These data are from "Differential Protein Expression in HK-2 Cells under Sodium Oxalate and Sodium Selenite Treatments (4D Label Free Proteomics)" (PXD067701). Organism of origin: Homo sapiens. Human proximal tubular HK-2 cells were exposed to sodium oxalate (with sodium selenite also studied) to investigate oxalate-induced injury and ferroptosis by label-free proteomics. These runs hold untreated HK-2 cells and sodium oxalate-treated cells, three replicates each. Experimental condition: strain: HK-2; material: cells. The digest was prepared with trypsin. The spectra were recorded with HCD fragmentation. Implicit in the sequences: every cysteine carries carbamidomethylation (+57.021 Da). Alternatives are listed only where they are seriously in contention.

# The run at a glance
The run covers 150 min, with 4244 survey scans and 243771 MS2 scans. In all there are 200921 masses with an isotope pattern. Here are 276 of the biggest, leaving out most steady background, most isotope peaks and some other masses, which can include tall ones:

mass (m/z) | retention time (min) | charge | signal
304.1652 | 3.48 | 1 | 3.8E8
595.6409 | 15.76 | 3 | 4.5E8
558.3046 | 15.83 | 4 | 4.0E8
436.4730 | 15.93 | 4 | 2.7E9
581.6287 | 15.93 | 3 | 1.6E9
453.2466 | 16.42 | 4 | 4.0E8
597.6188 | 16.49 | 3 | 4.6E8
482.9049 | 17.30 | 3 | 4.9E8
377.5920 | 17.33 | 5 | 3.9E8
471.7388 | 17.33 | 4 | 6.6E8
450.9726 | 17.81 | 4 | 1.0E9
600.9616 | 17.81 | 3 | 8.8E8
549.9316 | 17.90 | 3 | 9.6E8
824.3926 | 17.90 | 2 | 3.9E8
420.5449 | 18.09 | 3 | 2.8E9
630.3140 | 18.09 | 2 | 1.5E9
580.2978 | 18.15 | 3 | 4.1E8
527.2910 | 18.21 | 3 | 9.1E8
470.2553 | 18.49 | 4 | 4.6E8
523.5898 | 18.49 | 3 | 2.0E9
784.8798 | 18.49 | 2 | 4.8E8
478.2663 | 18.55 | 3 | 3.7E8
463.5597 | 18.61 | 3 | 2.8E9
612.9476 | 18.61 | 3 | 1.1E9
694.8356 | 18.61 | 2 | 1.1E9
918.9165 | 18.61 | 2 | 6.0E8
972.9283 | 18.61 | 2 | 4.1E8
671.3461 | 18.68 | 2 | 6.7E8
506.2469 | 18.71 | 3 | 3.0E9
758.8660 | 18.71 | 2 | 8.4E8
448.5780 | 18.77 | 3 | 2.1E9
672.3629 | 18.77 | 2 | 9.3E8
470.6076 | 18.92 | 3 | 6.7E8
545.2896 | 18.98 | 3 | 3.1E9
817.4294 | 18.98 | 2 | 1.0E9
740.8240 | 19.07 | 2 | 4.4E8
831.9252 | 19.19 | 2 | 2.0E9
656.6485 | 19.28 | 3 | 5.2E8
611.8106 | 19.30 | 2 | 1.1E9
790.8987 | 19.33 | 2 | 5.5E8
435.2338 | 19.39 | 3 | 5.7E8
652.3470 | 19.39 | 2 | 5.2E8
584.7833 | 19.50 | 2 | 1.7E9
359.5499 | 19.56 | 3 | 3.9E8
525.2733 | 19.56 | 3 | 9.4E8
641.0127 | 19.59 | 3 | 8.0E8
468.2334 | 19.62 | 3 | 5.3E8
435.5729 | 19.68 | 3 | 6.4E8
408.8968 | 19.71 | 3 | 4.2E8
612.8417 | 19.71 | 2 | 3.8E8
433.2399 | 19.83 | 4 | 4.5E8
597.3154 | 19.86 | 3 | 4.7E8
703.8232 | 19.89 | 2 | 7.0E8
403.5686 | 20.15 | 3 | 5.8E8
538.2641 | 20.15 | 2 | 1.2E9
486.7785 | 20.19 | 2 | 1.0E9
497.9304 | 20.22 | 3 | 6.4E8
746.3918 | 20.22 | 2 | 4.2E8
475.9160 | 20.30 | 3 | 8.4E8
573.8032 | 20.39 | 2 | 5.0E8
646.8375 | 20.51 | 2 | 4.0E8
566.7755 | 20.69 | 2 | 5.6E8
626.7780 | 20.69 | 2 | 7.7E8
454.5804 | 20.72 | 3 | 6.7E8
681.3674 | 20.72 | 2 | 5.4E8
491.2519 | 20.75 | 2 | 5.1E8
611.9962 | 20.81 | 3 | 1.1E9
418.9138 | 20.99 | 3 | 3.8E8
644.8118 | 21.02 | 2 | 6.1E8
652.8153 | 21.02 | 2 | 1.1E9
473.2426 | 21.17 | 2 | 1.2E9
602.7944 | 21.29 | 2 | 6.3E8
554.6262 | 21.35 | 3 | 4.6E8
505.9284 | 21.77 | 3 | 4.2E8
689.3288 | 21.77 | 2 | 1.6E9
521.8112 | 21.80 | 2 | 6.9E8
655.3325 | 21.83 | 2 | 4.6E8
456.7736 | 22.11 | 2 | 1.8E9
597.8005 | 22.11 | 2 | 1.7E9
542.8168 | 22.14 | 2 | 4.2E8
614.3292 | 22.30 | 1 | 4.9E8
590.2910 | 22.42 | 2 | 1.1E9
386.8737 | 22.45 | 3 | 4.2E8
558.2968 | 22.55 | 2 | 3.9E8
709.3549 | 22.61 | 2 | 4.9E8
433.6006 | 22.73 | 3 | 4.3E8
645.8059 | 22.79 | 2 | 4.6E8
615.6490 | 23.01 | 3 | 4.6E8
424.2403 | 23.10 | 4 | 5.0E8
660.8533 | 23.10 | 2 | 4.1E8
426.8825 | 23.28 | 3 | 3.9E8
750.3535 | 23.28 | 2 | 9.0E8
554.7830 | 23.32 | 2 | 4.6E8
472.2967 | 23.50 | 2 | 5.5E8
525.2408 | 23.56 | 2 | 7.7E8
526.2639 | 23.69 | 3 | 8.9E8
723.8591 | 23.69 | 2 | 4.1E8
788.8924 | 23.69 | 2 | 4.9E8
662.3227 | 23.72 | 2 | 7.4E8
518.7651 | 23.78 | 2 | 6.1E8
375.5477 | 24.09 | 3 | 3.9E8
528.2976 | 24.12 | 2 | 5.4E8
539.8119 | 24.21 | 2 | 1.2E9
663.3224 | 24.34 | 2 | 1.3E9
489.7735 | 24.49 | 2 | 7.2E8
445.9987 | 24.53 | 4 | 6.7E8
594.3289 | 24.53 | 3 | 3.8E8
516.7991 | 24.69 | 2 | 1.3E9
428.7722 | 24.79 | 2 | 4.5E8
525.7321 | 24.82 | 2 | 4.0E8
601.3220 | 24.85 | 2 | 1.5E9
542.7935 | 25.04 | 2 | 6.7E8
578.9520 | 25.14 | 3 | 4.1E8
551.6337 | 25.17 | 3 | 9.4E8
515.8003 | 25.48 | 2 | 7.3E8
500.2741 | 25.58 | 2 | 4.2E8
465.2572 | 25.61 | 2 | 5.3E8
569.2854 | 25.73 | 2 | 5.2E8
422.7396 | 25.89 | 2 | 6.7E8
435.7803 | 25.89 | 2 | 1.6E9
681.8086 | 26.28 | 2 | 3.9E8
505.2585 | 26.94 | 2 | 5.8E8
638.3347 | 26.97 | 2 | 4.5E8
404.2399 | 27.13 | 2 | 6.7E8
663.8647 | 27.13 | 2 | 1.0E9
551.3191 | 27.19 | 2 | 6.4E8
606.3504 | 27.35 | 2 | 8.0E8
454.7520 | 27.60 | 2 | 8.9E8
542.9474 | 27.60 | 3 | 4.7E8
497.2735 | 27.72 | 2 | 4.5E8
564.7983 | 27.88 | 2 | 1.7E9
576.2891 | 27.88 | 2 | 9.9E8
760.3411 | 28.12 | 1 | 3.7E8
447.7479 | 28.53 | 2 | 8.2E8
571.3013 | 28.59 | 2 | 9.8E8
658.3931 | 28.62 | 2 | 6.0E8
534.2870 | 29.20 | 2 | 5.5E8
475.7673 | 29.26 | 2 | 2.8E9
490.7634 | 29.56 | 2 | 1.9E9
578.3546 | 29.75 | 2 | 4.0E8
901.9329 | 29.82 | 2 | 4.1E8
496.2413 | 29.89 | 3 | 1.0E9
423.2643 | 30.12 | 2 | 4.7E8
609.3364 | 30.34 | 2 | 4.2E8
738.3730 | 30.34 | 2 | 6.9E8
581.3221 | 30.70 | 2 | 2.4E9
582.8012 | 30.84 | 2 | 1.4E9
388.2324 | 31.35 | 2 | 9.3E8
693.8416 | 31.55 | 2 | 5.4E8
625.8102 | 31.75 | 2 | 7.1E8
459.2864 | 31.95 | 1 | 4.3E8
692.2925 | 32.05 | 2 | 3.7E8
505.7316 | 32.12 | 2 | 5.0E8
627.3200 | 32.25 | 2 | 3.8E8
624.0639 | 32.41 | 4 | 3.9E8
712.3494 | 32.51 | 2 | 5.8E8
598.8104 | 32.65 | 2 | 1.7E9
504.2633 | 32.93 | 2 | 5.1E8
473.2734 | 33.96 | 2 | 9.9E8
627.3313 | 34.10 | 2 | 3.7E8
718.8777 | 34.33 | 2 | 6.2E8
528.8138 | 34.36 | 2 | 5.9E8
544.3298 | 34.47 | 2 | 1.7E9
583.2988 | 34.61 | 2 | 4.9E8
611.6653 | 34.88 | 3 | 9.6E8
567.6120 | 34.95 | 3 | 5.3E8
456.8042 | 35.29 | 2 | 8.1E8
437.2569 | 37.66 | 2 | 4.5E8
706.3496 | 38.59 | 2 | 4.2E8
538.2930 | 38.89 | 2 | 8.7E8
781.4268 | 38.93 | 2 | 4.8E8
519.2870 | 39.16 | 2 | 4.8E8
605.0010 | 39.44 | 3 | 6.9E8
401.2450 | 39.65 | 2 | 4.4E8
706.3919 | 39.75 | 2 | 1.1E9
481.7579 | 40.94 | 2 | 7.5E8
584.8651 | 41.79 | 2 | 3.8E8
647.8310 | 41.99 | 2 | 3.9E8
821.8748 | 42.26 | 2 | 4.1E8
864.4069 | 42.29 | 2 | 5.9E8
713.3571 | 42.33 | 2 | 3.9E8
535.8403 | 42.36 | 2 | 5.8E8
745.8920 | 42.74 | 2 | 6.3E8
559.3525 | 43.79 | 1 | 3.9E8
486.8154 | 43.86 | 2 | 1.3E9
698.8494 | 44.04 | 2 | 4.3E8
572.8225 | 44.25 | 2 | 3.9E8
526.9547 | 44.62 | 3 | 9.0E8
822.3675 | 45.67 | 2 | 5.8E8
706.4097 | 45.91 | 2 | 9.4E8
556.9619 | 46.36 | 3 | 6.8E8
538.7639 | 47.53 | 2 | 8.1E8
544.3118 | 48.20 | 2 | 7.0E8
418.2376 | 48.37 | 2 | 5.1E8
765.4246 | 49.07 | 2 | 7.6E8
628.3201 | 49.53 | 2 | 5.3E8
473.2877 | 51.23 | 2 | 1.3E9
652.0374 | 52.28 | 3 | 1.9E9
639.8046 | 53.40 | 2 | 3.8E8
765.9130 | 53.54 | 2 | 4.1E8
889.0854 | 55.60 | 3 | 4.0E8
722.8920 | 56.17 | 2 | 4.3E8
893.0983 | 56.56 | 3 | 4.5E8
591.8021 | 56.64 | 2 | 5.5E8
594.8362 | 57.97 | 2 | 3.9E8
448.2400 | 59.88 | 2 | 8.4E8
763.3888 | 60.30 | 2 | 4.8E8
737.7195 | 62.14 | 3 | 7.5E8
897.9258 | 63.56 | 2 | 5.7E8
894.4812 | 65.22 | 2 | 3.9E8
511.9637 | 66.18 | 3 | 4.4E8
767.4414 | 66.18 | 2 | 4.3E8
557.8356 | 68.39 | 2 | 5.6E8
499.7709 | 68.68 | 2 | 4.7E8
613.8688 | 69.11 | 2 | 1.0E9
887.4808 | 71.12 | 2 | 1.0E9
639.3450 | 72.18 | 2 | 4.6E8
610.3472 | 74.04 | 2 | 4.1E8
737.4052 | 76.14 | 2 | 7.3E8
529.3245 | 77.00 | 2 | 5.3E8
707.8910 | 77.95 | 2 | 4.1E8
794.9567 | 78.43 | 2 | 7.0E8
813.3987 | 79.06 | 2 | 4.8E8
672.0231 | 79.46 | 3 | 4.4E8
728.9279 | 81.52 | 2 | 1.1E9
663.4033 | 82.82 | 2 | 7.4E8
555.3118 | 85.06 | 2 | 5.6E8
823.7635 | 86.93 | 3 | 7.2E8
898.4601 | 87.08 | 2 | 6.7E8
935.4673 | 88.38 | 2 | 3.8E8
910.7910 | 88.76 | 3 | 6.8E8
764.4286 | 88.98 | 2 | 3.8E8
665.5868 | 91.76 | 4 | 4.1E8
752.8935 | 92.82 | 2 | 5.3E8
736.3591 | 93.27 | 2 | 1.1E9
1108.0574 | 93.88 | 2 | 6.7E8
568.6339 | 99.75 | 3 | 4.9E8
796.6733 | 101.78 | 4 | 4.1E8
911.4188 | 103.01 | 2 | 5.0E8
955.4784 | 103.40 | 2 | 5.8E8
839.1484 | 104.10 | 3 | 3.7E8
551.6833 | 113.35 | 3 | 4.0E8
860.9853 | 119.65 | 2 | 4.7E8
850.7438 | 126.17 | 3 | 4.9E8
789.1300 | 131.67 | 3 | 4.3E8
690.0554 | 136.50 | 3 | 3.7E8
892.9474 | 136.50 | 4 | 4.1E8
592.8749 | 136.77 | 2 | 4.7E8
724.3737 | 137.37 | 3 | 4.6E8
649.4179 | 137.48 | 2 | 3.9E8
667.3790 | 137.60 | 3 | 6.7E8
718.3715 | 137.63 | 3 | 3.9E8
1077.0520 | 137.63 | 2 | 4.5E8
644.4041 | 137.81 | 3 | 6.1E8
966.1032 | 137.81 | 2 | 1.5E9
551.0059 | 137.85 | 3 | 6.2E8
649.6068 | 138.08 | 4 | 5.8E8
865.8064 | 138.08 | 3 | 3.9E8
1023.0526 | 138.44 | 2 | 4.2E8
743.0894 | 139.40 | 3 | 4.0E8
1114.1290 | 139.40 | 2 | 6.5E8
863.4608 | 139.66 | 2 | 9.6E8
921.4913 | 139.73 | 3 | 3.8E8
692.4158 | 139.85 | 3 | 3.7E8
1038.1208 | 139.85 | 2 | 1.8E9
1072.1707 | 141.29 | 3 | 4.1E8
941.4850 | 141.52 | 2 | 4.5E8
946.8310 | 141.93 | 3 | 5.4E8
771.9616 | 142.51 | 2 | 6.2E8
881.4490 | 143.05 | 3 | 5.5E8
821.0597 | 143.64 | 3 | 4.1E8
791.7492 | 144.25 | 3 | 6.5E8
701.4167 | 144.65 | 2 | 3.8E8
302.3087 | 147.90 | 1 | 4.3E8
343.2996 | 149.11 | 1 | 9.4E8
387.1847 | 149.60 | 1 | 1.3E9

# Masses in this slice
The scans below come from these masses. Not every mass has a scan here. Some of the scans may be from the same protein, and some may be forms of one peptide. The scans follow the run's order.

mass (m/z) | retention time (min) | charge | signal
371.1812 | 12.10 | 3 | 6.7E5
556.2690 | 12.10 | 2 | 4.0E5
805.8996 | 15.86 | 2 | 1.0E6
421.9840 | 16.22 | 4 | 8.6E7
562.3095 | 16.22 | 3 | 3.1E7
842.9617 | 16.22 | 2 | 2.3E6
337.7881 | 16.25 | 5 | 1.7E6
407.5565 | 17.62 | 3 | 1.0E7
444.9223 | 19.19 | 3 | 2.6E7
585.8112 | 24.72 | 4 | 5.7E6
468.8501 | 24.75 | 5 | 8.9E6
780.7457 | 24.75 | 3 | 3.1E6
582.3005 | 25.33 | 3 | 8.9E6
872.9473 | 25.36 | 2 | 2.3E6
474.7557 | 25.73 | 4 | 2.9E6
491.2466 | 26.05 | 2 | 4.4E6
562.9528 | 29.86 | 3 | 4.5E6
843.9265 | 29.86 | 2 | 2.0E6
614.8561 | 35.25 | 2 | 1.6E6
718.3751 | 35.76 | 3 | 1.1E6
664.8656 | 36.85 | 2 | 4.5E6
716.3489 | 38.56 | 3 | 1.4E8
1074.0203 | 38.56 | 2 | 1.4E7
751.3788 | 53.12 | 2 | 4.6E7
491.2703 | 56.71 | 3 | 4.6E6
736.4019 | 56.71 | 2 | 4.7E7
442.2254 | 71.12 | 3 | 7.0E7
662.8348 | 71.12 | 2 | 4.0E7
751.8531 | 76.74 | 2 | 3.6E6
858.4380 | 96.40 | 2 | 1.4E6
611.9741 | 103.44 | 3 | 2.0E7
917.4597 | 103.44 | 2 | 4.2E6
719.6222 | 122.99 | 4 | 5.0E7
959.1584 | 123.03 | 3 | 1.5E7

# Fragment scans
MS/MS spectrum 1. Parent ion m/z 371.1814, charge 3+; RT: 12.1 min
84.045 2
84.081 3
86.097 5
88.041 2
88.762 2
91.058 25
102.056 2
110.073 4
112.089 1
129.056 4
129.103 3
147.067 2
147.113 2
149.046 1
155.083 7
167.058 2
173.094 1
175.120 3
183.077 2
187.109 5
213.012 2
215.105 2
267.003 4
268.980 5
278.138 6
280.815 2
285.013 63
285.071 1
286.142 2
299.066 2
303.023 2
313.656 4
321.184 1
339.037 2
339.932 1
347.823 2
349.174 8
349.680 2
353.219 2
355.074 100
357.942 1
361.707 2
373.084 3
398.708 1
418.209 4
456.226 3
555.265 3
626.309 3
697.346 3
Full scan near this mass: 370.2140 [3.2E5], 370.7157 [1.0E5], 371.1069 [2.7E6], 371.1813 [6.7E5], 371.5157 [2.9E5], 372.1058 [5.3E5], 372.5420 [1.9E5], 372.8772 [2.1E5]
Identified fragments:
ion	m/z
y_1 +R	175.120
y_3 +QD	418.209
y_4 +H	555.265
y_4++	278.138
y_5 +A	626.309
y_5++	313.656
y_6 +A	697.346
y_6++	349.174
y_7++ +V	398.708
y_8++ +D	456.226
b_2-H2O	183.077
a_1	102.056
a_2	173.094
imm E-H2O	84.045
imm D	88.041
imm H	110.073
imm R-NH3	112.089
Peptide: EADVAAHQDR
Estimated probability: 99%
Runners-up: none in contention
Source protein: Spectrin alpha chain, non-erythrocytic 1 (SPTAN1, Q13813)

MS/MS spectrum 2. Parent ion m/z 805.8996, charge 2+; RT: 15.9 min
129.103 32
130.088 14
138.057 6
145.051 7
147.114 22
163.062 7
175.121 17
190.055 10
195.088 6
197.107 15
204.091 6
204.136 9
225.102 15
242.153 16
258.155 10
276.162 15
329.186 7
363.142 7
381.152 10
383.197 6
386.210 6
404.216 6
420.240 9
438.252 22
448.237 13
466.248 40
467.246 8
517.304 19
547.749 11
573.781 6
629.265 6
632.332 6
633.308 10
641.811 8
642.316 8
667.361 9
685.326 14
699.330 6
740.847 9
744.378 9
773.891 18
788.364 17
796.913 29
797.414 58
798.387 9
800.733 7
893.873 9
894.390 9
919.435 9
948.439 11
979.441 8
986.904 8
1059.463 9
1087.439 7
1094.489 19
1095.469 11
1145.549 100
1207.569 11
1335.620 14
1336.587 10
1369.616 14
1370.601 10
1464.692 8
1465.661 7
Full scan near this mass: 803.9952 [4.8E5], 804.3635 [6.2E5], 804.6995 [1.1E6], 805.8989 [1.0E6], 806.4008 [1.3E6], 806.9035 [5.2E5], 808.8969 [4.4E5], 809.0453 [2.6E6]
Identified fragments:
ion	m/z
y_1 +K	147.114
y_2 +E	276.162
y_3 +Q	404.216
y_4 +L	517.304
y_5 +D	632.332
y_8 +SAE	919.435
y_10 +PE	1145.549
y_11++ +H	641.811
y_12 +S	1369.616
y_12++	685.326
b_2 +IQ	242.153
b_3 +S	329.186
b_4 +H	466.248
b_9	979.441
b_10 +D	1094.489
b_10++	547.749
b_11 +L	1207.569
b_12 +Q	1335.620
b_13 +E	1464.692
y_1-H2O	129.103
y_1-NH3	130.088
y_3-H2O	386.210
y_13-NH3++	740.847
b_4-H2O	448.237
a_4	438.252
internal-SH-CO	197.107
internal-SH	225.102
y_11++ 13C	642.316
Peptide: IQSHPESAEDLQEK
Estimated probability: 99%
Runners-up: none in contention
Source protein: Spectrin alpha chain, non-erythrocytic 1 (SPTAN1, Q13813)

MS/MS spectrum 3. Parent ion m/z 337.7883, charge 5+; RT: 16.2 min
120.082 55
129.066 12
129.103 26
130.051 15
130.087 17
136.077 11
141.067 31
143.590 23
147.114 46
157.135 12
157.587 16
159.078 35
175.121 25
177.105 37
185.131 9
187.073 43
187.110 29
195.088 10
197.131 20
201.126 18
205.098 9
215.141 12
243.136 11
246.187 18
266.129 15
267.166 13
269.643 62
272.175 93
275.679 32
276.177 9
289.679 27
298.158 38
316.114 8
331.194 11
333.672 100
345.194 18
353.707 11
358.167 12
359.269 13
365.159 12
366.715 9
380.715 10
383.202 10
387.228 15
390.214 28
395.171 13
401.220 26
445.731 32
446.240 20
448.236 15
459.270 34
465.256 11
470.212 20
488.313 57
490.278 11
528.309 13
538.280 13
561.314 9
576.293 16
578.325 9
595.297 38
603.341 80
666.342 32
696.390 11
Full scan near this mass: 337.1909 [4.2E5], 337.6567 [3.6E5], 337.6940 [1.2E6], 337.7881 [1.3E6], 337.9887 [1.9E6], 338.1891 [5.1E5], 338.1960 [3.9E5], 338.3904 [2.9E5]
Identified fragments:
ion	m/z
y_1 +R	175.121
y_2 +P	272.175
y_3 +E	401.220
y_4 +H	538.280
y_4++	269.643
y_5 +G	595.297
y_5++	298.158
y_6 +A	666.342
y_6++	333.672
y_7++ +I	390.214
b_4	465.256
b_5++ +L	289.679
b_6++ +Q	353.707
y_3-H2O	383.202
y_8-H2O++	445.731
b_4-NH3	448.236
b_5-NH3	561.314
b_6-NH3++	345.194
b_7-NH3++	380.715
internal-AGH	266.129
internal-AGHE	395.171
Peptide: KHQALQAEIAGHEPR
Estimated probability: 99%
Runners-up: none in contention
Source protein: Spectrin alpha chain, non-erythrocytic 1 (SPTAN1, Q13813)

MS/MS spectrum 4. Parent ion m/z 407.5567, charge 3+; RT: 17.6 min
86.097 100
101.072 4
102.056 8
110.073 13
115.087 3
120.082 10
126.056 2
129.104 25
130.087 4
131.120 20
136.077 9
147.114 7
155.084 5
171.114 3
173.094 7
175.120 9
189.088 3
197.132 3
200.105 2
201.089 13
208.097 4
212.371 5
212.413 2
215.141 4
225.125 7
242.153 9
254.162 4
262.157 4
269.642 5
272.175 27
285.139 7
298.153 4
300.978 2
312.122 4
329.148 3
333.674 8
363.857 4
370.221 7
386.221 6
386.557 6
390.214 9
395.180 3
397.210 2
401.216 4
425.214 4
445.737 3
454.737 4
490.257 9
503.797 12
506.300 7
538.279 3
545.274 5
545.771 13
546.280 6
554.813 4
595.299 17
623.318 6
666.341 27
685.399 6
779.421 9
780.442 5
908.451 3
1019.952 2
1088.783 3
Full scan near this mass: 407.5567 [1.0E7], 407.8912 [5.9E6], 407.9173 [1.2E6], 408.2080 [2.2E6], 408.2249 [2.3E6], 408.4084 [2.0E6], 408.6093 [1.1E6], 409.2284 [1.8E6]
Compared with scan 3, this peptide measures about 464.26 Da lighter. Shared peaks include that scan's y_3, y_4, y_4++, y_5, y_5++, y_6, y_6++ and y_7++.
Identified fragments:
ion	m/z
y_1 +R	175.120
y_2 +P	272.175
y_3 +E	401.216
y_4 +H	538.279
y_4++	269.642
y_5 +G	595.299
y_5++	298.153
y_6 +A	666.341
y_6++	333.674
y_7 +I	779.421
y_7++	390.214
y_8 +E	908.451
y_8++	454.737
y_9++ +A	490.257
b_2 +LQ	242.153
y_2-H2O	254.162
y_8-H2O++	445.737
y_10-H2O++	545.274
y_10-NH3++	545.771
b_2-NH3	225.125
b_4-NH3	425.214
internal-AE-CO	173.094
internal-QA	200.105
internal-AE	201.089
internal-QAE	329.148
imm L/I	86.097
imm Q	101.072
imm E	102.056
imm H	110.073
Peptide: LQAEIAGHEPR
Estimated probability: 99%
Runners-up: none in contention
Source protein: Spectrin alpha chain, non-erythrocytic 1 (SPTAN1, Q13813)

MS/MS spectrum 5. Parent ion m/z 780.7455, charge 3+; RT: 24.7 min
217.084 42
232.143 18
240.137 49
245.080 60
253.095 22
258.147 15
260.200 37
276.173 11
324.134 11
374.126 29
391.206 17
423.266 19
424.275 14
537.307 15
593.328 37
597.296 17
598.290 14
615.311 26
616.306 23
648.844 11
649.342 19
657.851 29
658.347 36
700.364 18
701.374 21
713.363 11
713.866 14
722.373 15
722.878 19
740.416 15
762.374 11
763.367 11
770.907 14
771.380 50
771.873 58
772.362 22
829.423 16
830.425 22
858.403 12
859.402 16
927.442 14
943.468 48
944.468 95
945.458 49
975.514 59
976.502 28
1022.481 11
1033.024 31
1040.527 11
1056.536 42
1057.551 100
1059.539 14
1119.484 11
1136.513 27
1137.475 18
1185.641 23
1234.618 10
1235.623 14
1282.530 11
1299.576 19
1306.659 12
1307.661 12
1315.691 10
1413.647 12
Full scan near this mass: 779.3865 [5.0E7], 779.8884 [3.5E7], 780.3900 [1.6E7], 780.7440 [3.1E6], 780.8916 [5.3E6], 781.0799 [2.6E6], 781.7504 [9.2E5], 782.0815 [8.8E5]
Identified fragments:
ion	m/z
y_2 +GR	232.143
y_14++	740.416
y_18++	975.514
y_19++ +D	1033.024
b_2 +FK	276.173
b_3 +D	391.206
Peptide: FKDPNCVGTVLASRPHTLDGR
Estimated probability: 90%
Runners-up: none in contention
Source protein: DAZ-associated protein 1 (DAZAP1, Q96EP5)

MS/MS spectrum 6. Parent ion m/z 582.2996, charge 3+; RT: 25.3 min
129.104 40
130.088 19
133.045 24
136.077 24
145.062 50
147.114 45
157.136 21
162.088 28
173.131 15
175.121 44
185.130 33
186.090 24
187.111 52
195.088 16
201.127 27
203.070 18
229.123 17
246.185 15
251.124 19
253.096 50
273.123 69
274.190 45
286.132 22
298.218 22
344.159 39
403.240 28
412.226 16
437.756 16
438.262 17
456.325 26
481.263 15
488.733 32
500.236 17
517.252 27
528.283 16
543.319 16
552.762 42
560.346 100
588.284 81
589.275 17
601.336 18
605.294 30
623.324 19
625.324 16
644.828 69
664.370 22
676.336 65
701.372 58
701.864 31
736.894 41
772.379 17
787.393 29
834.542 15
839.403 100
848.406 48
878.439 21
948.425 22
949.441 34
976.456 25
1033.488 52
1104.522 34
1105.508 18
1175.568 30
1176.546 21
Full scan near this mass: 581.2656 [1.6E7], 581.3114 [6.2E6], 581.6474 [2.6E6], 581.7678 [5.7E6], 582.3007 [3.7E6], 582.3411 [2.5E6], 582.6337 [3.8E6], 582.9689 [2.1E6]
Identified fragments:
ion	m/z
y_1 +R	175.121
y_2 +V	274.190
y_3 +E	403.240
y_5 +SD	605.294
y_6 +A	676.336
y_7 +Y	839.403
y_8 +H	976.456
y_8++	488.733
y_9 +G	1033.488
y_9++	517.252
y_10 +A	1104.522
y_10++	552.762
y_11 +A	1175.568
y_11++	588.284
y_12++ +L	644.828
y_13++ +L	701.372
y_14++ +A	736.894
b_2 +SG	145.062
b_3 +Q	273.123
b_4 +A	344.159
y_4-NH3++	251.124
internal-AL-CO	157.136
internal-AL	185.130
internal-GQ	186.090
internal-GH	195.088
internal-EV-CO	201.127
internal-SD	203.070
internal-EV	229.123
internal-ALL	298.218
imm Y	136.077
Peptide: SGQALLAAGHYASDEVR
Estimated probability: 99%
Runners-up: none in contention
Source protein: Spectrin alpha chain, non-erythrocytic 1 (SPTAN1, Q13813)

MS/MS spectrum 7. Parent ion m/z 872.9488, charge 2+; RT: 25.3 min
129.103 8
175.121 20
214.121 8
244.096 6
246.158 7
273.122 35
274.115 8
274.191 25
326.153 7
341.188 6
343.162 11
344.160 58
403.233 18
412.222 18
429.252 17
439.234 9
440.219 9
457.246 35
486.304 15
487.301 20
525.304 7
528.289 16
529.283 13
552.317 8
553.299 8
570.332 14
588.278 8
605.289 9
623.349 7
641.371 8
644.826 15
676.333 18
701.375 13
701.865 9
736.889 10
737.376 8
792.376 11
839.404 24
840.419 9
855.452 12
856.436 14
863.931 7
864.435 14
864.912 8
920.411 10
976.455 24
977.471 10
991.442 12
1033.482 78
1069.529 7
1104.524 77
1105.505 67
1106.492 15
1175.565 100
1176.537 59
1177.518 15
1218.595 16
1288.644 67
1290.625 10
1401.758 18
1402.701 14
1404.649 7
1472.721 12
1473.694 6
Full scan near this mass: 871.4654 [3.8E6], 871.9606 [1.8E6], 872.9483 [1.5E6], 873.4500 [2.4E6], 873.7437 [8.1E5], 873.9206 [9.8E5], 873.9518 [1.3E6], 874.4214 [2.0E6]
Same neutral mass as scan 6, in a different charge state and at about the same time. Recurring here: that scan's y_8, y_9, y_10, y_11, y_11++, y_12++, y_13++ and y_14++.
Identified fragments:
ion	m/z
y_1 +R	175.121
y_2 +V	274.191
y_3 +E	403.233
y_5 +SD	605.289
y_6 +A	676.333
y_7 +Y	839.404
y_8 +H	976.455
y_9 +G	1033.482
y_10 +A	1104.524
y_11 +A	1175.565
y_11++	588.278
y_12 +L	1288.644
y_12++	644.826
y_13++ +L	701.375
y_14++ +A	736.889
b_3 +SGQ	273.122
b_4 +A	344.160
b_5 +L	457.246
b_6 +L	570.332
b_7 +A	641.371
b_4-H2O	326.153
b_5-H2O	439.234
b_5-NH3	440.219
b_6-H2O	552.317
b_6-NH3	553.299
b_7-H2O	623.349
a_5	429.252
p-H2O++	863.931
p-NH3++	864.435
Peptide: SGQALLAAGHYASDEVR
Estimated probability: 99%
Runners-up: none in contention
Source protein: Spectrin alpha chain, non-erythrocytic 1 (SPTAN1, Q13813)

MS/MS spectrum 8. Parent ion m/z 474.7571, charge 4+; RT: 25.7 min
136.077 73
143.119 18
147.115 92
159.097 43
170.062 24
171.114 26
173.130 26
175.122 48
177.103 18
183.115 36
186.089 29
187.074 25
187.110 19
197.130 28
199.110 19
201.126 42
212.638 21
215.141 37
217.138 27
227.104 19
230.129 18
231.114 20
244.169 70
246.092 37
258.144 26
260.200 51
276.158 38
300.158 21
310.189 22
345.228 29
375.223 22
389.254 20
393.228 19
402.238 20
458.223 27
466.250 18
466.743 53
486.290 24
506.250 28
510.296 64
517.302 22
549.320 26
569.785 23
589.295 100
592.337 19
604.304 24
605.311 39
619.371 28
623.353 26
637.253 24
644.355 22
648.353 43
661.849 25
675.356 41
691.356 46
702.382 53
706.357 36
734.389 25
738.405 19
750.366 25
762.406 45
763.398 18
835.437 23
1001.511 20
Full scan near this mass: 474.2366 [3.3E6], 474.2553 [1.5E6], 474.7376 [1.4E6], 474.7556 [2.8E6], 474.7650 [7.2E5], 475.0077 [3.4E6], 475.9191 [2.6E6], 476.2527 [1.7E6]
Identified fragments:
ion	m/z
y_1 +K	147.115
y_2 +I	260.200
y_4 +PE	486.290
y_6 +AS	644.355
y_9 +GHY	1001.511
y_10++ +H	569.785
y_11++ +A	605.311
y_12++ +L	661.849
a_2	177.103
imm Y	136.077
Peptide: FGQQLLAHGHYASPEIK
Estimated probability: 99%
Runners-up: none in contention
Source protein: Spectrin alpha chain, non-erythrocytic 1 (SPTAN1, Q13813)

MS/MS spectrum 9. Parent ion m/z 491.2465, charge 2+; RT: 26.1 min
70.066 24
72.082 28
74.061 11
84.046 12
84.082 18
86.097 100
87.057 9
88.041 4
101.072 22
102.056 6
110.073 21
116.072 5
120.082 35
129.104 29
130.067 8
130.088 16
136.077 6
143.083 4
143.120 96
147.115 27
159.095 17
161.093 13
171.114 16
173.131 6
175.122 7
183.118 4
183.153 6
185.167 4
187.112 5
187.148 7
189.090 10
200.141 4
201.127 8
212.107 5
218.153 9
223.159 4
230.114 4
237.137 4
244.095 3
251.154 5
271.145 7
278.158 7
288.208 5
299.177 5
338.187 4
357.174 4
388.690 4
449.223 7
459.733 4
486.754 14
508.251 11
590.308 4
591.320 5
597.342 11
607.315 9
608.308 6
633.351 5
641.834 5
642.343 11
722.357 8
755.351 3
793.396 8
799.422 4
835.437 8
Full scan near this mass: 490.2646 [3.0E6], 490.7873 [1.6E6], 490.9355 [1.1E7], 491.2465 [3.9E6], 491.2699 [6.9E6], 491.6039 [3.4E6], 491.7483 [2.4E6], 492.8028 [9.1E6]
Identified fragments:
ion	m/z
y_1 +K	147.115
y_2 +M	278.158
y_4 +TE	508.251
y_5 +V	607.315
y_6 +W	793.396
b_2 +TS	189.090
y_1-H2O	129.104
y_1-NH3	130.088
y_6-NH3++	388.690
a_1	74.061
a_2	161.093
imm V	72.082
imm E-H2O	84.046
imm K-NH3	84.082
imm E	102.056
imm W	159.095
Peptide: TSWVTEMK
Estimated probability: 80%
Runners-up: none in contention
Source protein: Spectrin alpha chain, non-erythrocytic 1 (SPTAN1, Q13813), if the peptide is right

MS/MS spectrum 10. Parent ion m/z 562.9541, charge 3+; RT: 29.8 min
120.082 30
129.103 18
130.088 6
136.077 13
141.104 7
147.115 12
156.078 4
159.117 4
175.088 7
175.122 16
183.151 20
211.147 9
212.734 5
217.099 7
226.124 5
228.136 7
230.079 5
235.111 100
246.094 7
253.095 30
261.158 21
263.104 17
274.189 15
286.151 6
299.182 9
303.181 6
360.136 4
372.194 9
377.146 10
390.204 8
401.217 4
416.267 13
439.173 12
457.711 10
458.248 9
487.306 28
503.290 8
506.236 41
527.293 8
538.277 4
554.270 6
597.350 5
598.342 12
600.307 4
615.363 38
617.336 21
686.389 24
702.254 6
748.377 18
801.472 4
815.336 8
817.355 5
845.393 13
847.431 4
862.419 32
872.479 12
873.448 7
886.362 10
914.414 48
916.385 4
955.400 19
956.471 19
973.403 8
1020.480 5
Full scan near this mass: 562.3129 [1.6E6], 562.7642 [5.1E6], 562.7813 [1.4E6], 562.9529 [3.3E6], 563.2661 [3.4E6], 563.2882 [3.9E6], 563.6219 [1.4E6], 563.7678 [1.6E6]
Identified fragments:
ion	m/z
y_1 +R	175.122
y_2 +Q	303.181
y_3 +L	416.267
y_4 +A	487.306
y_5 +Q	615.363
y_7 +SV	801.472
y_8 +A	872.479
b_2 +DN	230.079
b_6	702.254
b_7 +L	815.336
b_8 +A	886.362
b_9 +S	973.403
y_2-NH3	286.151
y_5-NH3	598.342
b_9-H2O	955.400
imm Y	136.077
Peptide: DNYGHDLASVQALQR
Estimated probability: 99%
Runners-up: none in contention
Source protein: Spectrin alpha chain, non-erythrocytic 1 (SPTAN1, Q13813)

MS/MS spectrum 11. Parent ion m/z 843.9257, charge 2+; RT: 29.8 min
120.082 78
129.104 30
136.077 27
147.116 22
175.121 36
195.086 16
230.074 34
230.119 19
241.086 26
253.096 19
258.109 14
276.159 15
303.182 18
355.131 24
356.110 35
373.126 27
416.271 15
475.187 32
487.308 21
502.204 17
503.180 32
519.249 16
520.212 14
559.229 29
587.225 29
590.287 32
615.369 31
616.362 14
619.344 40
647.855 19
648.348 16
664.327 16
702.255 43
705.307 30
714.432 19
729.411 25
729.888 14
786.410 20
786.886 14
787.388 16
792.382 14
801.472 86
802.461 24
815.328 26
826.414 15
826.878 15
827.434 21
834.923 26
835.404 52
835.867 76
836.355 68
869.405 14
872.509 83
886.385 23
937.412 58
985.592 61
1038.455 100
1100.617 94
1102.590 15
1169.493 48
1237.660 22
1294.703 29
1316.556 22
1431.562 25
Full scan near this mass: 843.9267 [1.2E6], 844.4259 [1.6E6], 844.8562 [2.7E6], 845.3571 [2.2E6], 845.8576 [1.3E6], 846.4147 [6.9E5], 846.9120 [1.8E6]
The same neutral mass as scan 10, at another charge and at about the same time. Recurring here: that scan's b_6, b_7, y_1, y_2, y_3, y_4, y_5 and y_7.
Identified fragments:
ion	m/z
y_1 +R	175.121
y_2 +Q	303.182
y_3 +L	416.271
y_4 +A	487.308
y_5 +Q	615.369
y_6 +V	714.432
y_7 +S	801.472
y_8 +A	872.509
y_9 +L	985.592
y_10 +D	1100.617
y_11 +H	1237.660
y_11++	619.344
y_12 +G	1294.703
y_12++	647.855
y_14++ +NY	786.410
b_2 +DN	230.074
b_5 +YGH	587.225
b_6 +D	702.255
b_7 +L	815.328
b_8 +A	886.385
a_5	559.229
p-H2O++	834.923
p-NH3++	835.404
internal-HD	253.096
imm Y	136.077
Peptide: DNYGHDLASVQALQR
Estimated probability: 99%
Runners-up: none in contention
Source protein: Spectrin alpha chain, non-erythrocytic 1 (SPTAN1, Q13813)

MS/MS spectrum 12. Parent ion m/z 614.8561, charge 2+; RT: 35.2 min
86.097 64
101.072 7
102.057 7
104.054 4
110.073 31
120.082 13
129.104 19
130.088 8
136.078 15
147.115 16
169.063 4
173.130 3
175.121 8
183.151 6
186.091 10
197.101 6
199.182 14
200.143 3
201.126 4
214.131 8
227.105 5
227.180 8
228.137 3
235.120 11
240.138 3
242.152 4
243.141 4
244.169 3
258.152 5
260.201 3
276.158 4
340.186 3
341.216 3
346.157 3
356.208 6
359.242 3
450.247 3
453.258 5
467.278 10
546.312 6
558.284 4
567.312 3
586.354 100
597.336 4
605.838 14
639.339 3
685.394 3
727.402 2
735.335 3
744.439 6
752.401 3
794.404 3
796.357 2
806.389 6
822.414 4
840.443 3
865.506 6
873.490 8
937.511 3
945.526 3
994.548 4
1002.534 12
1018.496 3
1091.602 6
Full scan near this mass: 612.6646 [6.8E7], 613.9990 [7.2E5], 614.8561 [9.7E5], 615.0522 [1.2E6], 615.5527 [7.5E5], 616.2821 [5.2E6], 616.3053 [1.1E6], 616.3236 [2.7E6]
Identified fragments:
ion	m/z
y_1 +R	175.121
y_3 +AL	359.242
y_7	744.439
y_8 +E	873.490
y_9 +E	1002.534
b_2 +LL	227.180
a_2	199.182
p-H2O++	605.838
imm L/I	86.097
imm Q	101.072
imm E	102.057
Peptide: LLEEQGSIALR
Estimated probability: 50%
Runners-up: none in contention
Source protein: Spectrin alpha chain, non-erythrocytic 1 (SPTAN1, Q13813), if the peptide is right

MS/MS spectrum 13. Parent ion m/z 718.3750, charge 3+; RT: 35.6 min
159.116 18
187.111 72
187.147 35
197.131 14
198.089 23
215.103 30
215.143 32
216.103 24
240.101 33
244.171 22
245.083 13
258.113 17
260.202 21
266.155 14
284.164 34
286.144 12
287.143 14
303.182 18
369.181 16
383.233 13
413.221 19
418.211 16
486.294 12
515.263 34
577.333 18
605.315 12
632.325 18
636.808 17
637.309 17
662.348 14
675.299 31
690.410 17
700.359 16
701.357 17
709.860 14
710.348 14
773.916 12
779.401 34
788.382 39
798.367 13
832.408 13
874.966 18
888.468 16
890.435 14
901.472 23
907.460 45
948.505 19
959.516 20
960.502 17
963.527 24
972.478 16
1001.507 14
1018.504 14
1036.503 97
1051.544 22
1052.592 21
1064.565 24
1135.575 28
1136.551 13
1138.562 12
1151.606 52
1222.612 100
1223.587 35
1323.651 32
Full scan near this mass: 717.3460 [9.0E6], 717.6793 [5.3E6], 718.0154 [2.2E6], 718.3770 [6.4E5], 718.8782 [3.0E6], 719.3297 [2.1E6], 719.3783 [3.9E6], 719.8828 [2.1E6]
Against scan 8, this peptide measures about 257.10 Da heavier. Recurring here: scan 8's y_2, y_4 and y_9.
Identified fragments:
ion	m/z
y_2 +IK	260.202
y_4 +PE	486.294
y_9	1001.507
y_10 +H	1138.562
y_16++	874.966
y_17++ +F	948.505
b_2 +EQ	258.113
b_11++	605.315
y_14-NH3++	773.916
b_2-H2O	240.101
b_10-NH3	1135.575
Peptide: EQFGQQLLAHGHYASPEIK
Estimated probability: 60%
Runners-up: none in contention
Source protein: Spectrin alpha chain, non-erythrocytic 1 (SPTAN1, Q13813), if the peptide is right

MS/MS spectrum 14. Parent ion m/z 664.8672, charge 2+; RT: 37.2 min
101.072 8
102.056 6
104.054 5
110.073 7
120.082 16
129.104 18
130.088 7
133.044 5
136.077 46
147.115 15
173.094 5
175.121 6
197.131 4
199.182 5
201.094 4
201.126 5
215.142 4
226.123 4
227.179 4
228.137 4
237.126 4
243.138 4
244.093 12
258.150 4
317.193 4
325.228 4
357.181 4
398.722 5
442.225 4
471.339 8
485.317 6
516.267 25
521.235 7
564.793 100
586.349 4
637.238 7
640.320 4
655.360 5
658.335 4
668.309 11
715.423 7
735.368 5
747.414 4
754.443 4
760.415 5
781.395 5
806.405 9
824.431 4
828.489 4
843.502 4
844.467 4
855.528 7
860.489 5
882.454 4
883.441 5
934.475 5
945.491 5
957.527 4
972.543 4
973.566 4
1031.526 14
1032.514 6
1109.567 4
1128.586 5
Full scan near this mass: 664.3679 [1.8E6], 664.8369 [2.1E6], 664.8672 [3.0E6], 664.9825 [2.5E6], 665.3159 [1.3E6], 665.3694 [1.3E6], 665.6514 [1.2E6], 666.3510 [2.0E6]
Identified fragments:
ion	m/z
y_1 +K	147.115
y_6	715.423
y_7 +Q	843.502
y_8 +E	972.543
b_3 +GAD	244.093
b_4 +L	357.181
y_1-H2O	129.104
y_1-NH3	130.088
y_2-NH3	258.150
a_2	101.072
imm E	102.056
Peptide: GADLEQVEVLQK
Estimated probability: 80%
Runners-up: none in contention
Source protein: Spectrin alpha chain, non-erythrocytic 1 (SPTAN1, Q13813), if the peptide is right

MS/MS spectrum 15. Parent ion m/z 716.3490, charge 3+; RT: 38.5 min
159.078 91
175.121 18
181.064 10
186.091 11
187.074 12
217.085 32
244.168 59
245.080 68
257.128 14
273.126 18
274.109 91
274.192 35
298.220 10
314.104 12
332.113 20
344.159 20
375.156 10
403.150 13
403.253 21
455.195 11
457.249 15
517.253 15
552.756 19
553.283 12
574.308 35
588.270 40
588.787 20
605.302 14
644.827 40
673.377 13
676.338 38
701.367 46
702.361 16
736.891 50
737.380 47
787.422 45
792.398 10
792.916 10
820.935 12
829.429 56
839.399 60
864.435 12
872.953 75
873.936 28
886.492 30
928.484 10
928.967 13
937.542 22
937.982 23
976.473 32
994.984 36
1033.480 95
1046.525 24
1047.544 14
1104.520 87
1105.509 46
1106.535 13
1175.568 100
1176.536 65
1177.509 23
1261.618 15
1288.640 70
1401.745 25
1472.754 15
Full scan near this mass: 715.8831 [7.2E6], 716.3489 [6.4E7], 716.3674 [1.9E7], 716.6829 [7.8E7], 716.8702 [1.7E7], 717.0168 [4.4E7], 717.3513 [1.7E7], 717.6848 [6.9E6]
Compared with scan 7, the neutral mass is about 402.14 Da heavier. The peaks in common include that scan's y_8, y_9, y_10, y_11, y_12, y_12++, y_13++ and y_14++.
Identified fragments:
ion	m/z
y_1 +R	175.121
y_2 +V	274.192
y_5 +SDE	605.302
y_6 +A	676.338
y_7 +Y	839.399
y_8 +H	976.473
y_9 +G	1033.480
y_9++	517.253
y_10 +A	1104.520
y_10++	552.756
y_11 +A	1175.568
y_12 +L	1288.640
y_12++	644.827
y_13 +L	1401.745
y_13++	701.367
y_14 +A	1472.754
y_14++	736.891
y_16++ +GQ	829.429
y_17++ +S	872.953
y_19++ +DE	994.984
b_2 +SA	159.078
b_3 +D	274.109
b_4 +E	403.150
y_5-NH3	588.270
y_15-NH3++	792.398
y_17-NH3++	864.435
y_18-NH3++	928.967
a_4	375.156
internal-GQ	186.091
internal-AD	187.074
internal-ES	217.085
internal-DE	245.080
internal-GQA	257.128
internal-DES-H2O	314.104
internal-DES	332.113
internal-SGQA	344.159
Peptide: SADESGQALLAAGHYASDEVR
Estimated probability: 99%
Runners-up: none in contention
Source protein: Spectrin alpha chain, non-erythrocytic 1 (SPTAN1, Q13813)

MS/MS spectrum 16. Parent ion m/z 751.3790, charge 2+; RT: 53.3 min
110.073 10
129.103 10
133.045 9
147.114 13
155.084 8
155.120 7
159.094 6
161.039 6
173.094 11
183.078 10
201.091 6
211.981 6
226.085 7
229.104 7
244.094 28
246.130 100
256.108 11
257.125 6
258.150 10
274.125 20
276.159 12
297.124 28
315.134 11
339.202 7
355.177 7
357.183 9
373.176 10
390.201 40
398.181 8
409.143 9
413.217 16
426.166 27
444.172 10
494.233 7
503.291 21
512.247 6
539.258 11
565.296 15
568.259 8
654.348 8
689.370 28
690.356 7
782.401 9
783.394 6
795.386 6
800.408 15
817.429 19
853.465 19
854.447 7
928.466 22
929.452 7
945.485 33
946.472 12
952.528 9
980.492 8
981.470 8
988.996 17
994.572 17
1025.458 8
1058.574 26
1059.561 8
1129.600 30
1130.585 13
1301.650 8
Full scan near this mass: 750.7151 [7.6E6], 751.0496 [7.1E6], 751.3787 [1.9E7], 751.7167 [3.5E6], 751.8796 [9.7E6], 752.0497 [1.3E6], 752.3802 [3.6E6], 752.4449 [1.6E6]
Identified fragments:
ion	m/z
y_1 +K	147.114
y_2 +E	276.159
y_3 +N	390.201
y_4 +I	503.291
y_5 +W	689.370
y_6 +Q	817.429
y_7 +Q	945.485
y_8 +L	1058.574
y_10 +NE	1301.650
b_2 +EA	201.091
b_3 +N	315.134
b_4 +E	444.172
y_1-H2O	129.103
y_2-H2O	258.150
y_3-NH3	373.176
y_6-NH3	800.408
y_7-NH3	928.466
b_2-H2O	183.078
b_3-H2O	297.124
b_4-H2O	426.166
b_5-H2O	539.258
b_7-H2O	795.386
b_8-H2O	981.470
a_2	173.094
internal-NEL	357.183
imm W	159.094
Peptide: EANELQQWINEK
Estimated probability: 99%
Runners-up: none in contention
Source protein: Spectrin alpha chain, non-erythrocytic 1 (SPTAN1, Q13813)

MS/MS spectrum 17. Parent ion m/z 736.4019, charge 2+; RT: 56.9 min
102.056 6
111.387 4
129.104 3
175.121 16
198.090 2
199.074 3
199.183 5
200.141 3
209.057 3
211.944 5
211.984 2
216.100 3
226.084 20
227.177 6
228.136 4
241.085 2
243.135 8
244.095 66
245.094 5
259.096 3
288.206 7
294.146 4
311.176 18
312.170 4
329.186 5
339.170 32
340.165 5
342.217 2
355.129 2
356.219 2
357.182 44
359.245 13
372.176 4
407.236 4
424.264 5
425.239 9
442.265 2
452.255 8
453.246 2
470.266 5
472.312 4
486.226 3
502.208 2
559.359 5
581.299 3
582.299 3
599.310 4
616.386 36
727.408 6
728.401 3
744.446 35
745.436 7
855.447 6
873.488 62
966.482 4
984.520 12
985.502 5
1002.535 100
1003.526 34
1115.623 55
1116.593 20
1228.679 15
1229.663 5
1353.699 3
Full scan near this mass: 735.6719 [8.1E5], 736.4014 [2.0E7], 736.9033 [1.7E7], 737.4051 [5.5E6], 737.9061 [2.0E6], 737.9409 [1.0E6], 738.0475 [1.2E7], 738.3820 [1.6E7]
Identified fragments:
ion	m/z
y_1 +R	175.121
y_2 +L	288.206
y_3 +A	359.245
y_5 +SI	559.359
y_6 +G	616.386
y_7 +Q	744.446
y_8 +E	873.488
y_9 +E	1002.535
y_10 +L	1115.623
b_2 +EN	244.095
b_3 +L	357.182
b_4 +L	470.266
b_5 +E	599.310
y_3-NH3	342.217
y_9-H2O	984.520
y_9-NH3	985.502
b_2-H2O	226.084
b_3-H2O	339.170
b_4-H2O	452.255
b_5-H2O	581.299
a_1	102.056
a_2	216.100
a_3	329.186
internal-LL-CO	199.183
internal-NL-CO	200.141
internal-LL	227.177
internal-NL	228.136
internal-EE-H2O	241.085
internal-LE	243.135
internal-EE	259.096
internal-LLE	356.219
Peptide: ENLLEEQGSIALR
Estimated probability: 99%
Runners-up: none in contention
Source protein: Spectrin alpha chain, non-erythrocytic 1 (SPTAN1, Q13813)

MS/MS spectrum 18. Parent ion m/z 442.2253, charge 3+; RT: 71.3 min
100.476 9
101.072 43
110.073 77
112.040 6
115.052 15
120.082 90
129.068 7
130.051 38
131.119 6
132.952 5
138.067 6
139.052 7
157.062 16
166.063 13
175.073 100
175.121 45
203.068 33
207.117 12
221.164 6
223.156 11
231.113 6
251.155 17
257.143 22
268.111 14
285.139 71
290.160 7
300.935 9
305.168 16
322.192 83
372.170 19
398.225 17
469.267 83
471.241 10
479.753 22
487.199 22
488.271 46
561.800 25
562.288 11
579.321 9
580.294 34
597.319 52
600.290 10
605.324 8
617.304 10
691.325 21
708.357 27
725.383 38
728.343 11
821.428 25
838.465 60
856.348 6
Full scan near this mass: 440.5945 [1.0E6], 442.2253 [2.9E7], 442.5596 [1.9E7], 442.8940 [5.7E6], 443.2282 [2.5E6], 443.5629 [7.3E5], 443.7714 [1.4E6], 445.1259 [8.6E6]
Identified fragments:
ion	m/z
y_1 +R	175.121
y_2 +F	322.192
y_3 +F	469.267
y_4 +Q	597.319
y_5 +Q	725.383
y_6 +L	838.465
y_7++ +H	488.271
y_8++ +F	561.800
y_9++ +S	605.324
b_2 +DS	203.068
b_4 +FH	487.199
b_5 +L	600.290
b_6 +Q	728.343
y_2-NH3	305.168
y_4-NH3	580.294
y_5-NH3	708.357
y_6-NH3	821.428
y_7-NH3++	479.753
a_2	175.073
internal-HL-CO	223.156
internal-HL	251.155
internal-FH-CO	257.143
internal-FH	285.139
internal-SFH	372.170
internal-FHL	398.225
imm Q	101.072
imm H	110.073
imm F	120.082
Peptide: DSFHLQQFFR
Estimated probability: 99%
Runners-up: none in contention
Source protein: Spectrin alpha chain, non-erythrocytic 1 (SPTAN1, Q13813)

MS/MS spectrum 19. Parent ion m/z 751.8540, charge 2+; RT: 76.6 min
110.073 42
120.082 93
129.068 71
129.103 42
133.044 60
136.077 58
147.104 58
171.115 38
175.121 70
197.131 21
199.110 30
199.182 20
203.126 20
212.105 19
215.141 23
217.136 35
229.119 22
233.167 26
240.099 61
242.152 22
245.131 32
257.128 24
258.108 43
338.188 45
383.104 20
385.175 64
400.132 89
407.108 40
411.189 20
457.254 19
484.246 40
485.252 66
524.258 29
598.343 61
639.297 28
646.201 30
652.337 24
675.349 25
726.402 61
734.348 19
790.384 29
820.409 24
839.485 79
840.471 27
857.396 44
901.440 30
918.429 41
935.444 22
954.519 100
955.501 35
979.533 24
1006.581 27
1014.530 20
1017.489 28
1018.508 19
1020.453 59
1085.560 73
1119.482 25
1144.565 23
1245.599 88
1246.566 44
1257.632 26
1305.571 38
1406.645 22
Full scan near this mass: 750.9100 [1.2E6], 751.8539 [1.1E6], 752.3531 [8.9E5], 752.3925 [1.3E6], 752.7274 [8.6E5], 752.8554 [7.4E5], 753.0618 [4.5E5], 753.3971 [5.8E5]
Identified fragments:
ion	m/z
y_1 +R	175.121
y_2 +Y	338.188
y_3 +F	485.252
y_4 +L	598.343
y_5 +Q	726.402
y_6 +L	839.485
y_7 +D	954.519
y_8 +M	1085.560
y_9 +C	1245.599
b_2 +EQ	258.108
b_2-H2O	240.099
b_3-H2O	400.132
b_5-H2O	646.201
internal-CMD	407.108
imm F	120.082
imm C(cam)	133.044
imm Y	136.077
Peptide: EQCMDLQLFYR
Estimated probability: 99%
Runners-up: none in contention
Source protein: Spectrin alpha chain, non-erythrocytic 1 (SPTAN1, Q13813)

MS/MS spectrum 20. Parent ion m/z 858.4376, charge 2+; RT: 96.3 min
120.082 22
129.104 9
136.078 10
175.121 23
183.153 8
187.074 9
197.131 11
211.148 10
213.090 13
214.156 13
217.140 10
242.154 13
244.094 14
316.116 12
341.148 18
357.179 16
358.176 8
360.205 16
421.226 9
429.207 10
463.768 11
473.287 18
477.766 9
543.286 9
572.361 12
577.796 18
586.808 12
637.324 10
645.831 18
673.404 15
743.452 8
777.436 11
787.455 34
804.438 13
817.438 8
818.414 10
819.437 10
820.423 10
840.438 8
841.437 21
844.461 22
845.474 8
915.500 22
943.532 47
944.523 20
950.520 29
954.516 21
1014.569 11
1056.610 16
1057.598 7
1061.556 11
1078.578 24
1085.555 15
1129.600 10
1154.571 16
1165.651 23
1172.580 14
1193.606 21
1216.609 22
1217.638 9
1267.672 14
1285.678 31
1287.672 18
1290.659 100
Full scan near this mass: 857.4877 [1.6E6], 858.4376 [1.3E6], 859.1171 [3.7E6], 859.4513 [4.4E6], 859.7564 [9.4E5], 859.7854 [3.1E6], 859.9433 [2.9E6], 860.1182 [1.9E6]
Identified fragments:
ion	m/z
y_1 +R	175.121
y_8	844.461
y_9 +A	915.500
y_10 +V	1014.569
y_11 +D	1129.600
y_13 +AS	1287.672
b_2 +AD	187.074
b_3 +E	316.116
b_4 +L	429.207
Peptide: ADELASDVAGAEALLDR
Estimated probability: 90%
Runners-up: none in contention
Source protein: Spectrin alpha chain, non-erythrocytic 1 (SPTAN1, Q13813)

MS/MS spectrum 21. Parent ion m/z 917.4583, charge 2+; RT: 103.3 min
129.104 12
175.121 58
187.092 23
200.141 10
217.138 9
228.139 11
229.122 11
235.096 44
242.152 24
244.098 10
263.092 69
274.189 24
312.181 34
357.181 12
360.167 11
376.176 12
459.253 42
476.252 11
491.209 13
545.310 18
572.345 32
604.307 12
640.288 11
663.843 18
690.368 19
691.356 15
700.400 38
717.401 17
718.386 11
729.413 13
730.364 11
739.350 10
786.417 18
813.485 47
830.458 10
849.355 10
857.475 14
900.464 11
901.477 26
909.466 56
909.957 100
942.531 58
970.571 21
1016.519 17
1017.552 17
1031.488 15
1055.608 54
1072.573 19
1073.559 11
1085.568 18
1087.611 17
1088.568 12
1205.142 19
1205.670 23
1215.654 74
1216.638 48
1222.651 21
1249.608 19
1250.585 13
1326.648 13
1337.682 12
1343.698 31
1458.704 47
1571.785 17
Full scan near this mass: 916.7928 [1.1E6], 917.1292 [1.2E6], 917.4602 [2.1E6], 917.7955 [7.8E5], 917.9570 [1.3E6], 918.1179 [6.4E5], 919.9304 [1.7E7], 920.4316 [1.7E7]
Identified fragments:
ion	m/z
y_1 +R	175.121
y_2 +H	312.181
y_3 +F	459.253
y_4 +L	572.345
y_5 +Q	700.400
y_6 +L	813.485
y_7 +E	942.531
y_8 +L	1055.608
y_9 +C	1215.654
y_10 +Q	1343.698
y_11 +D	1458.704
y_12++ +L	786.417
b_2 +MM	263.092
b_3 +L	376.176
b_4 +D	491.209
y_10-NH3++	663.843
a_2	235.096
internal-LD	229.122
internal-LQ	242.152
internal-DQ	244.098
internal-LDQ	357.181
Peptide: MMLDQCLELQLFHR
Estimated probability: 99%
Runners-up: none in contention
Source protein: Spectrin alpha chain, non-erythrocytic 1 (SPTAN1, Q13813)

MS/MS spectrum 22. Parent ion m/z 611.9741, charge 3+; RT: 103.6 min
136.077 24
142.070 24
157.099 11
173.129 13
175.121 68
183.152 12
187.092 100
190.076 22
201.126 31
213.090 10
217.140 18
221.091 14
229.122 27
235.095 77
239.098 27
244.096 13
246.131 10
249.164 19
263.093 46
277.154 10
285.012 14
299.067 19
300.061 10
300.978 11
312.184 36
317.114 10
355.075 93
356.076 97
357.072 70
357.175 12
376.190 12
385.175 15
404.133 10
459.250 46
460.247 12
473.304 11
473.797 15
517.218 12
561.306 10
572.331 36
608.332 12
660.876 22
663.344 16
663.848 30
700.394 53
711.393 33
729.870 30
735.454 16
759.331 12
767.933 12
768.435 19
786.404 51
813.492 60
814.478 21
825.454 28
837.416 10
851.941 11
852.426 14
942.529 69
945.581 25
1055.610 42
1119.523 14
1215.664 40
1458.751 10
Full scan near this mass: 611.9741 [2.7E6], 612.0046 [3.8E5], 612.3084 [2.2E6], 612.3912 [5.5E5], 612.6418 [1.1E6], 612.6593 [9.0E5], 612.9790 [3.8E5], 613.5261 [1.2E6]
The same neutral mass as scan 21, at another charge and at about the same time. Shared peaks include scan 21's y_3, y_4, y_5, y_6, y_7, y_8, y_9 and y_12++.
Identified fragments:
ion	m/z
y_1 +R	175.121
y_2 +H	312.184
y_3 +F	459.250
y_4 +L	572.331
y_5 +Q	700.394
y_6 +L	813.492
y_7 +E	942.529
y_8 +L	1055.610
y_9 +C	1215.664
y_9++	608.332
y_11 +DQ	1458.751
y_11++	729.870
y_12++ +L	786.404
y_13++ +M	851.941
b_2 +MM	263.093
y_10-H2O++	663.344
y_10-NH3++	663.848
a_2	235.095
Peptide: MMLDQCLELQLFHR
Estimated probability: 99%
Runners-up: none in contention
Source protein: Spectrin alpha chain, non-erythrocytic 1 (SPTAN1, Q13813)

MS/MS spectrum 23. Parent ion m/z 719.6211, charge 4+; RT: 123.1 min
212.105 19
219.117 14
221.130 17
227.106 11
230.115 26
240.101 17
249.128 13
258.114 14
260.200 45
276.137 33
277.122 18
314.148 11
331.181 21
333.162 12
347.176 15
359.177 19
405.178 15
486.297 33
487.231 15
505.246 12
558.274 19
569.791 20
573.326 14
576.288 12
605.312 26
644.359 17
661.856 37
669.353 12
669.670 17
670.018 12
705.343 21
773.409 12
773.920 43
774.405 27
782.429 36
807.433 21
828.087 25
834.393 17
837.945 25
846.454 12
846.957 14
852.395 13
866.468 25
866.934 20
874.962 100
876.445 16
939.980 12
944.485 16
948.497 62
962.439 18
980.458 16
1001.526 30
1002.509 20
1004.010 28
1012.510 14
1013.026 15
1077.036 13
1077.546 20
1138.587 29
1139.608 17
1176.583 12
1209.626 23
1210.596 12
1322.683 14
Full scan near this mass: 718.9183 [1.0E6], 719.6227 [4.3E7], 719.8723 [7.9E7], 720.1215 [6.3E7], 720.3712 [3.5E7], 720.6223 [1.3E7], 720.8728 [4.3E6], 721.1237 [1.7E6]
Relative to scan 8, the neutral mass is about 979.46 Da heavier. Shared peaks include scan 8's y_2, y_4, y_6, y_9, y_10++, y_11++ and y_12++.
Identified fragments:
ion	m/z
y_2 +IK	260.200
y_4 +PE	486.297
y_5 +S	573.326
y_6 +A	644.359
y_7 +Y	807.433
y_8 +H	944.485
y_9 +G	1001.526
y_10 +H	1138.587
y_10++	569.791
y_11 +A	1209.626
y_11++	605.312
y_12 +L	1322.683
y_12++	661.856
y_14++ +QL	782.429
y_15++ +Q	846.454
y_16++ +G	874.962
y_17++ +F	948.497
y_18++ +Q	1012.510
y_19++ +E	1077.036
b_3 +AGT	230.115
b_5 +FQ	505.246
b_6 +A	576.288
b_8 +FE	852.395
b_9 +Q	980.458
y_14-H2O++	773.409
y_14-NH3++	773.920
y_15-NH3++	837.945
y_16-NH3++	866.468
y_17-NH3++	939.980
y_18-NH3++	1004.010
b_3-H2O	212.105
b_4-H2O	359.177
b_5-H2O	487.231
b_6-H2O	558.274
b_7-H2O	705.343
b_8-H2O	834.393
b_9-H2O	962.439
internal-AF	219.117
internal-PE	227.106
internal-FQ	276.137
internal-FE	277.122
internal-GQQ	314.148
internal-FQA	347.176
internal-FEQ	405.178
y_15++ 13C	846.957
y_19++ 13C	1077.546
Peptide: AGTFQAFEQFGQQLLAHGHYASPEIK
Estimated probability: 99%
Runners-up: none in contention
Source protein: Spectrin alpha chain, non-erythrocytic 1 (SPTAN1, Q13813)

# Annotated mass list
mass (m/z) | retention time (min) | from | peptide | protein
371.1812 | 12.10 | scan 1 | EADVAAHQDR | SPTAN1
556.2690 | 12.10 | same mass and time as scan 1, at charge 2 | EADVAAHQDR | SPTAN1
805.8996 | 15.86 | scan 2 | IQSHPESAEDLQEK | SPTAN1
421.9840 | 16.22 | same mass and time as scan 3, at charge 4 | KHQALQAEIAGHEPR | SPTAN1
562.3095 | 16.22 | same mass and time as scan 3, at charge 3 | KHQALQAEIAGHEPR | SPTAN1
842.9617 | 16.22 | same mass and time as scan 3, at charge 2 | KHQALQAEIAGHEPR | SPTAN1
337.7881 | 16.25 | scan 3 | KHQALQAEIAGHEPR | SPTAN1
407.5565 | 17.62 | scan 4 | LQAEIAGHEPR | SPTAN1
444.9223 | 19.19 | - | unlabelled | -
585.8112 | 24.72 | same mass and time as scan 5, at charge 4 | FKDPNCVGTVLASRPHTLDGR | DAZAP1
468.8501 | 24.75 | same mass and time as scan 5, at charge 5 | FKDPNCVGTVLASRPHTLDGR | DAZAP1
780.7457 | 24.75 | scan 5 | FKDPNCVGTVLASRPHTLDGR | DAZAP1
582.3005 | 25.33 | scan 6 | SGQALLAAGHYASDEVR | SPTAN1
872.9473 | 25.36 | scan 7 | SGQALLAAGHYASDEVR | SPTAN1
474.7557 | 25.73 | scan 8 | FGQQLLAHGHYASPEIK | SPTAN1
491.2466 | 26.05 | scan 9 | TSWVTEMK (uncertain) | SPTAN1, if the peptide is right
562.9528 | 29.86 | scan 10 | DNYGHDLASVQALQR | SPTAN1
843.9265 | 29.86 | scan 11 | DNYGHDLASVQALQR | SPTAN1
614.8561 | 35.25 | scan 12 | LLEEQGSIALR (only a guess) | SPTAN1, if the peptide is right
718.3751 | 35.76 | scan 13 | EQFGQQLLAHGHYASPEIK (uncertain) | SPTAN1, if the peptide is right
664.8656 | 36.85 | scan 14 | GADLEQVEVLQK (uncertain) | SPTAN1, if the peptide is right
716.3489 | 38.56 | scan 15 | SADESGQALLAAGHYASDEVR | SPTAN1
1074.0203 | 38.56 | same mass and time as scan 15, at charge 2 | SADESGQALLAAGHYASDEVR | SPTAN1
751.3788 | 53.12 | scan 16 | EANELQQWINEK | SPTAN1
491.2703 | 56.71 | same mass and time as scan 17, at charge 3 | ENLLEEQGSIALR | SPTAN1
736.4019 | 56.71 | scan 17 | ENLLEEQGSIALR | SPTAN1
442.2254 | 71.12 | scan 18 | DSFHLQQFFR | SPTAN1
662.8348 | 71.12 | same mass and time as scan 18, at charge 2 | DSFHLQQFFR | SPTAN1
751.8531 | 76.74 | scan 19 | EQCMDLQLFYR | SPTAN1
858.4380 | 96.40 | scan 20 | ADELASDVAGAEALLDR | SPTAN1
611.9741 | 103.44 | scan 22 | MMLDQCLELQLFHR | SPTAN1
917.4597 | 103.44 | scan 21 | MMLDQCLELQLFHR | SPTAN1
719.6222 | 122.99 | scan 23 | AGTFQAFEQFGQQLLAHGHYASPEIK | SPTAN1
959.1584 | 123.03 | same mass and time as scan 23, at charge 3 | AGTFQAFEQFGQQLLAHGHYASPEIK | SPTAN1

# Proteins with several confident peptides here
- Scans 1, 2, 3, 4, 6, 7, 8, 10, 11, 15, 16, 17, 18, 19, 20, 21, 22 and 23: 15 peptides of Spectrin alpha chain, non-erythrocytic 1 (SPTAN1, Q13813). These scans cover residues 386-402, 419-439, 464-474, 571-580, 724-733, 825-839, 1033-1045, 1099-1110, 1259-1273, 1300-1313, 1392-1417 and 1439-1452 of its 2472 residues. Scans 9, 12, 13 and 14 may belong here too.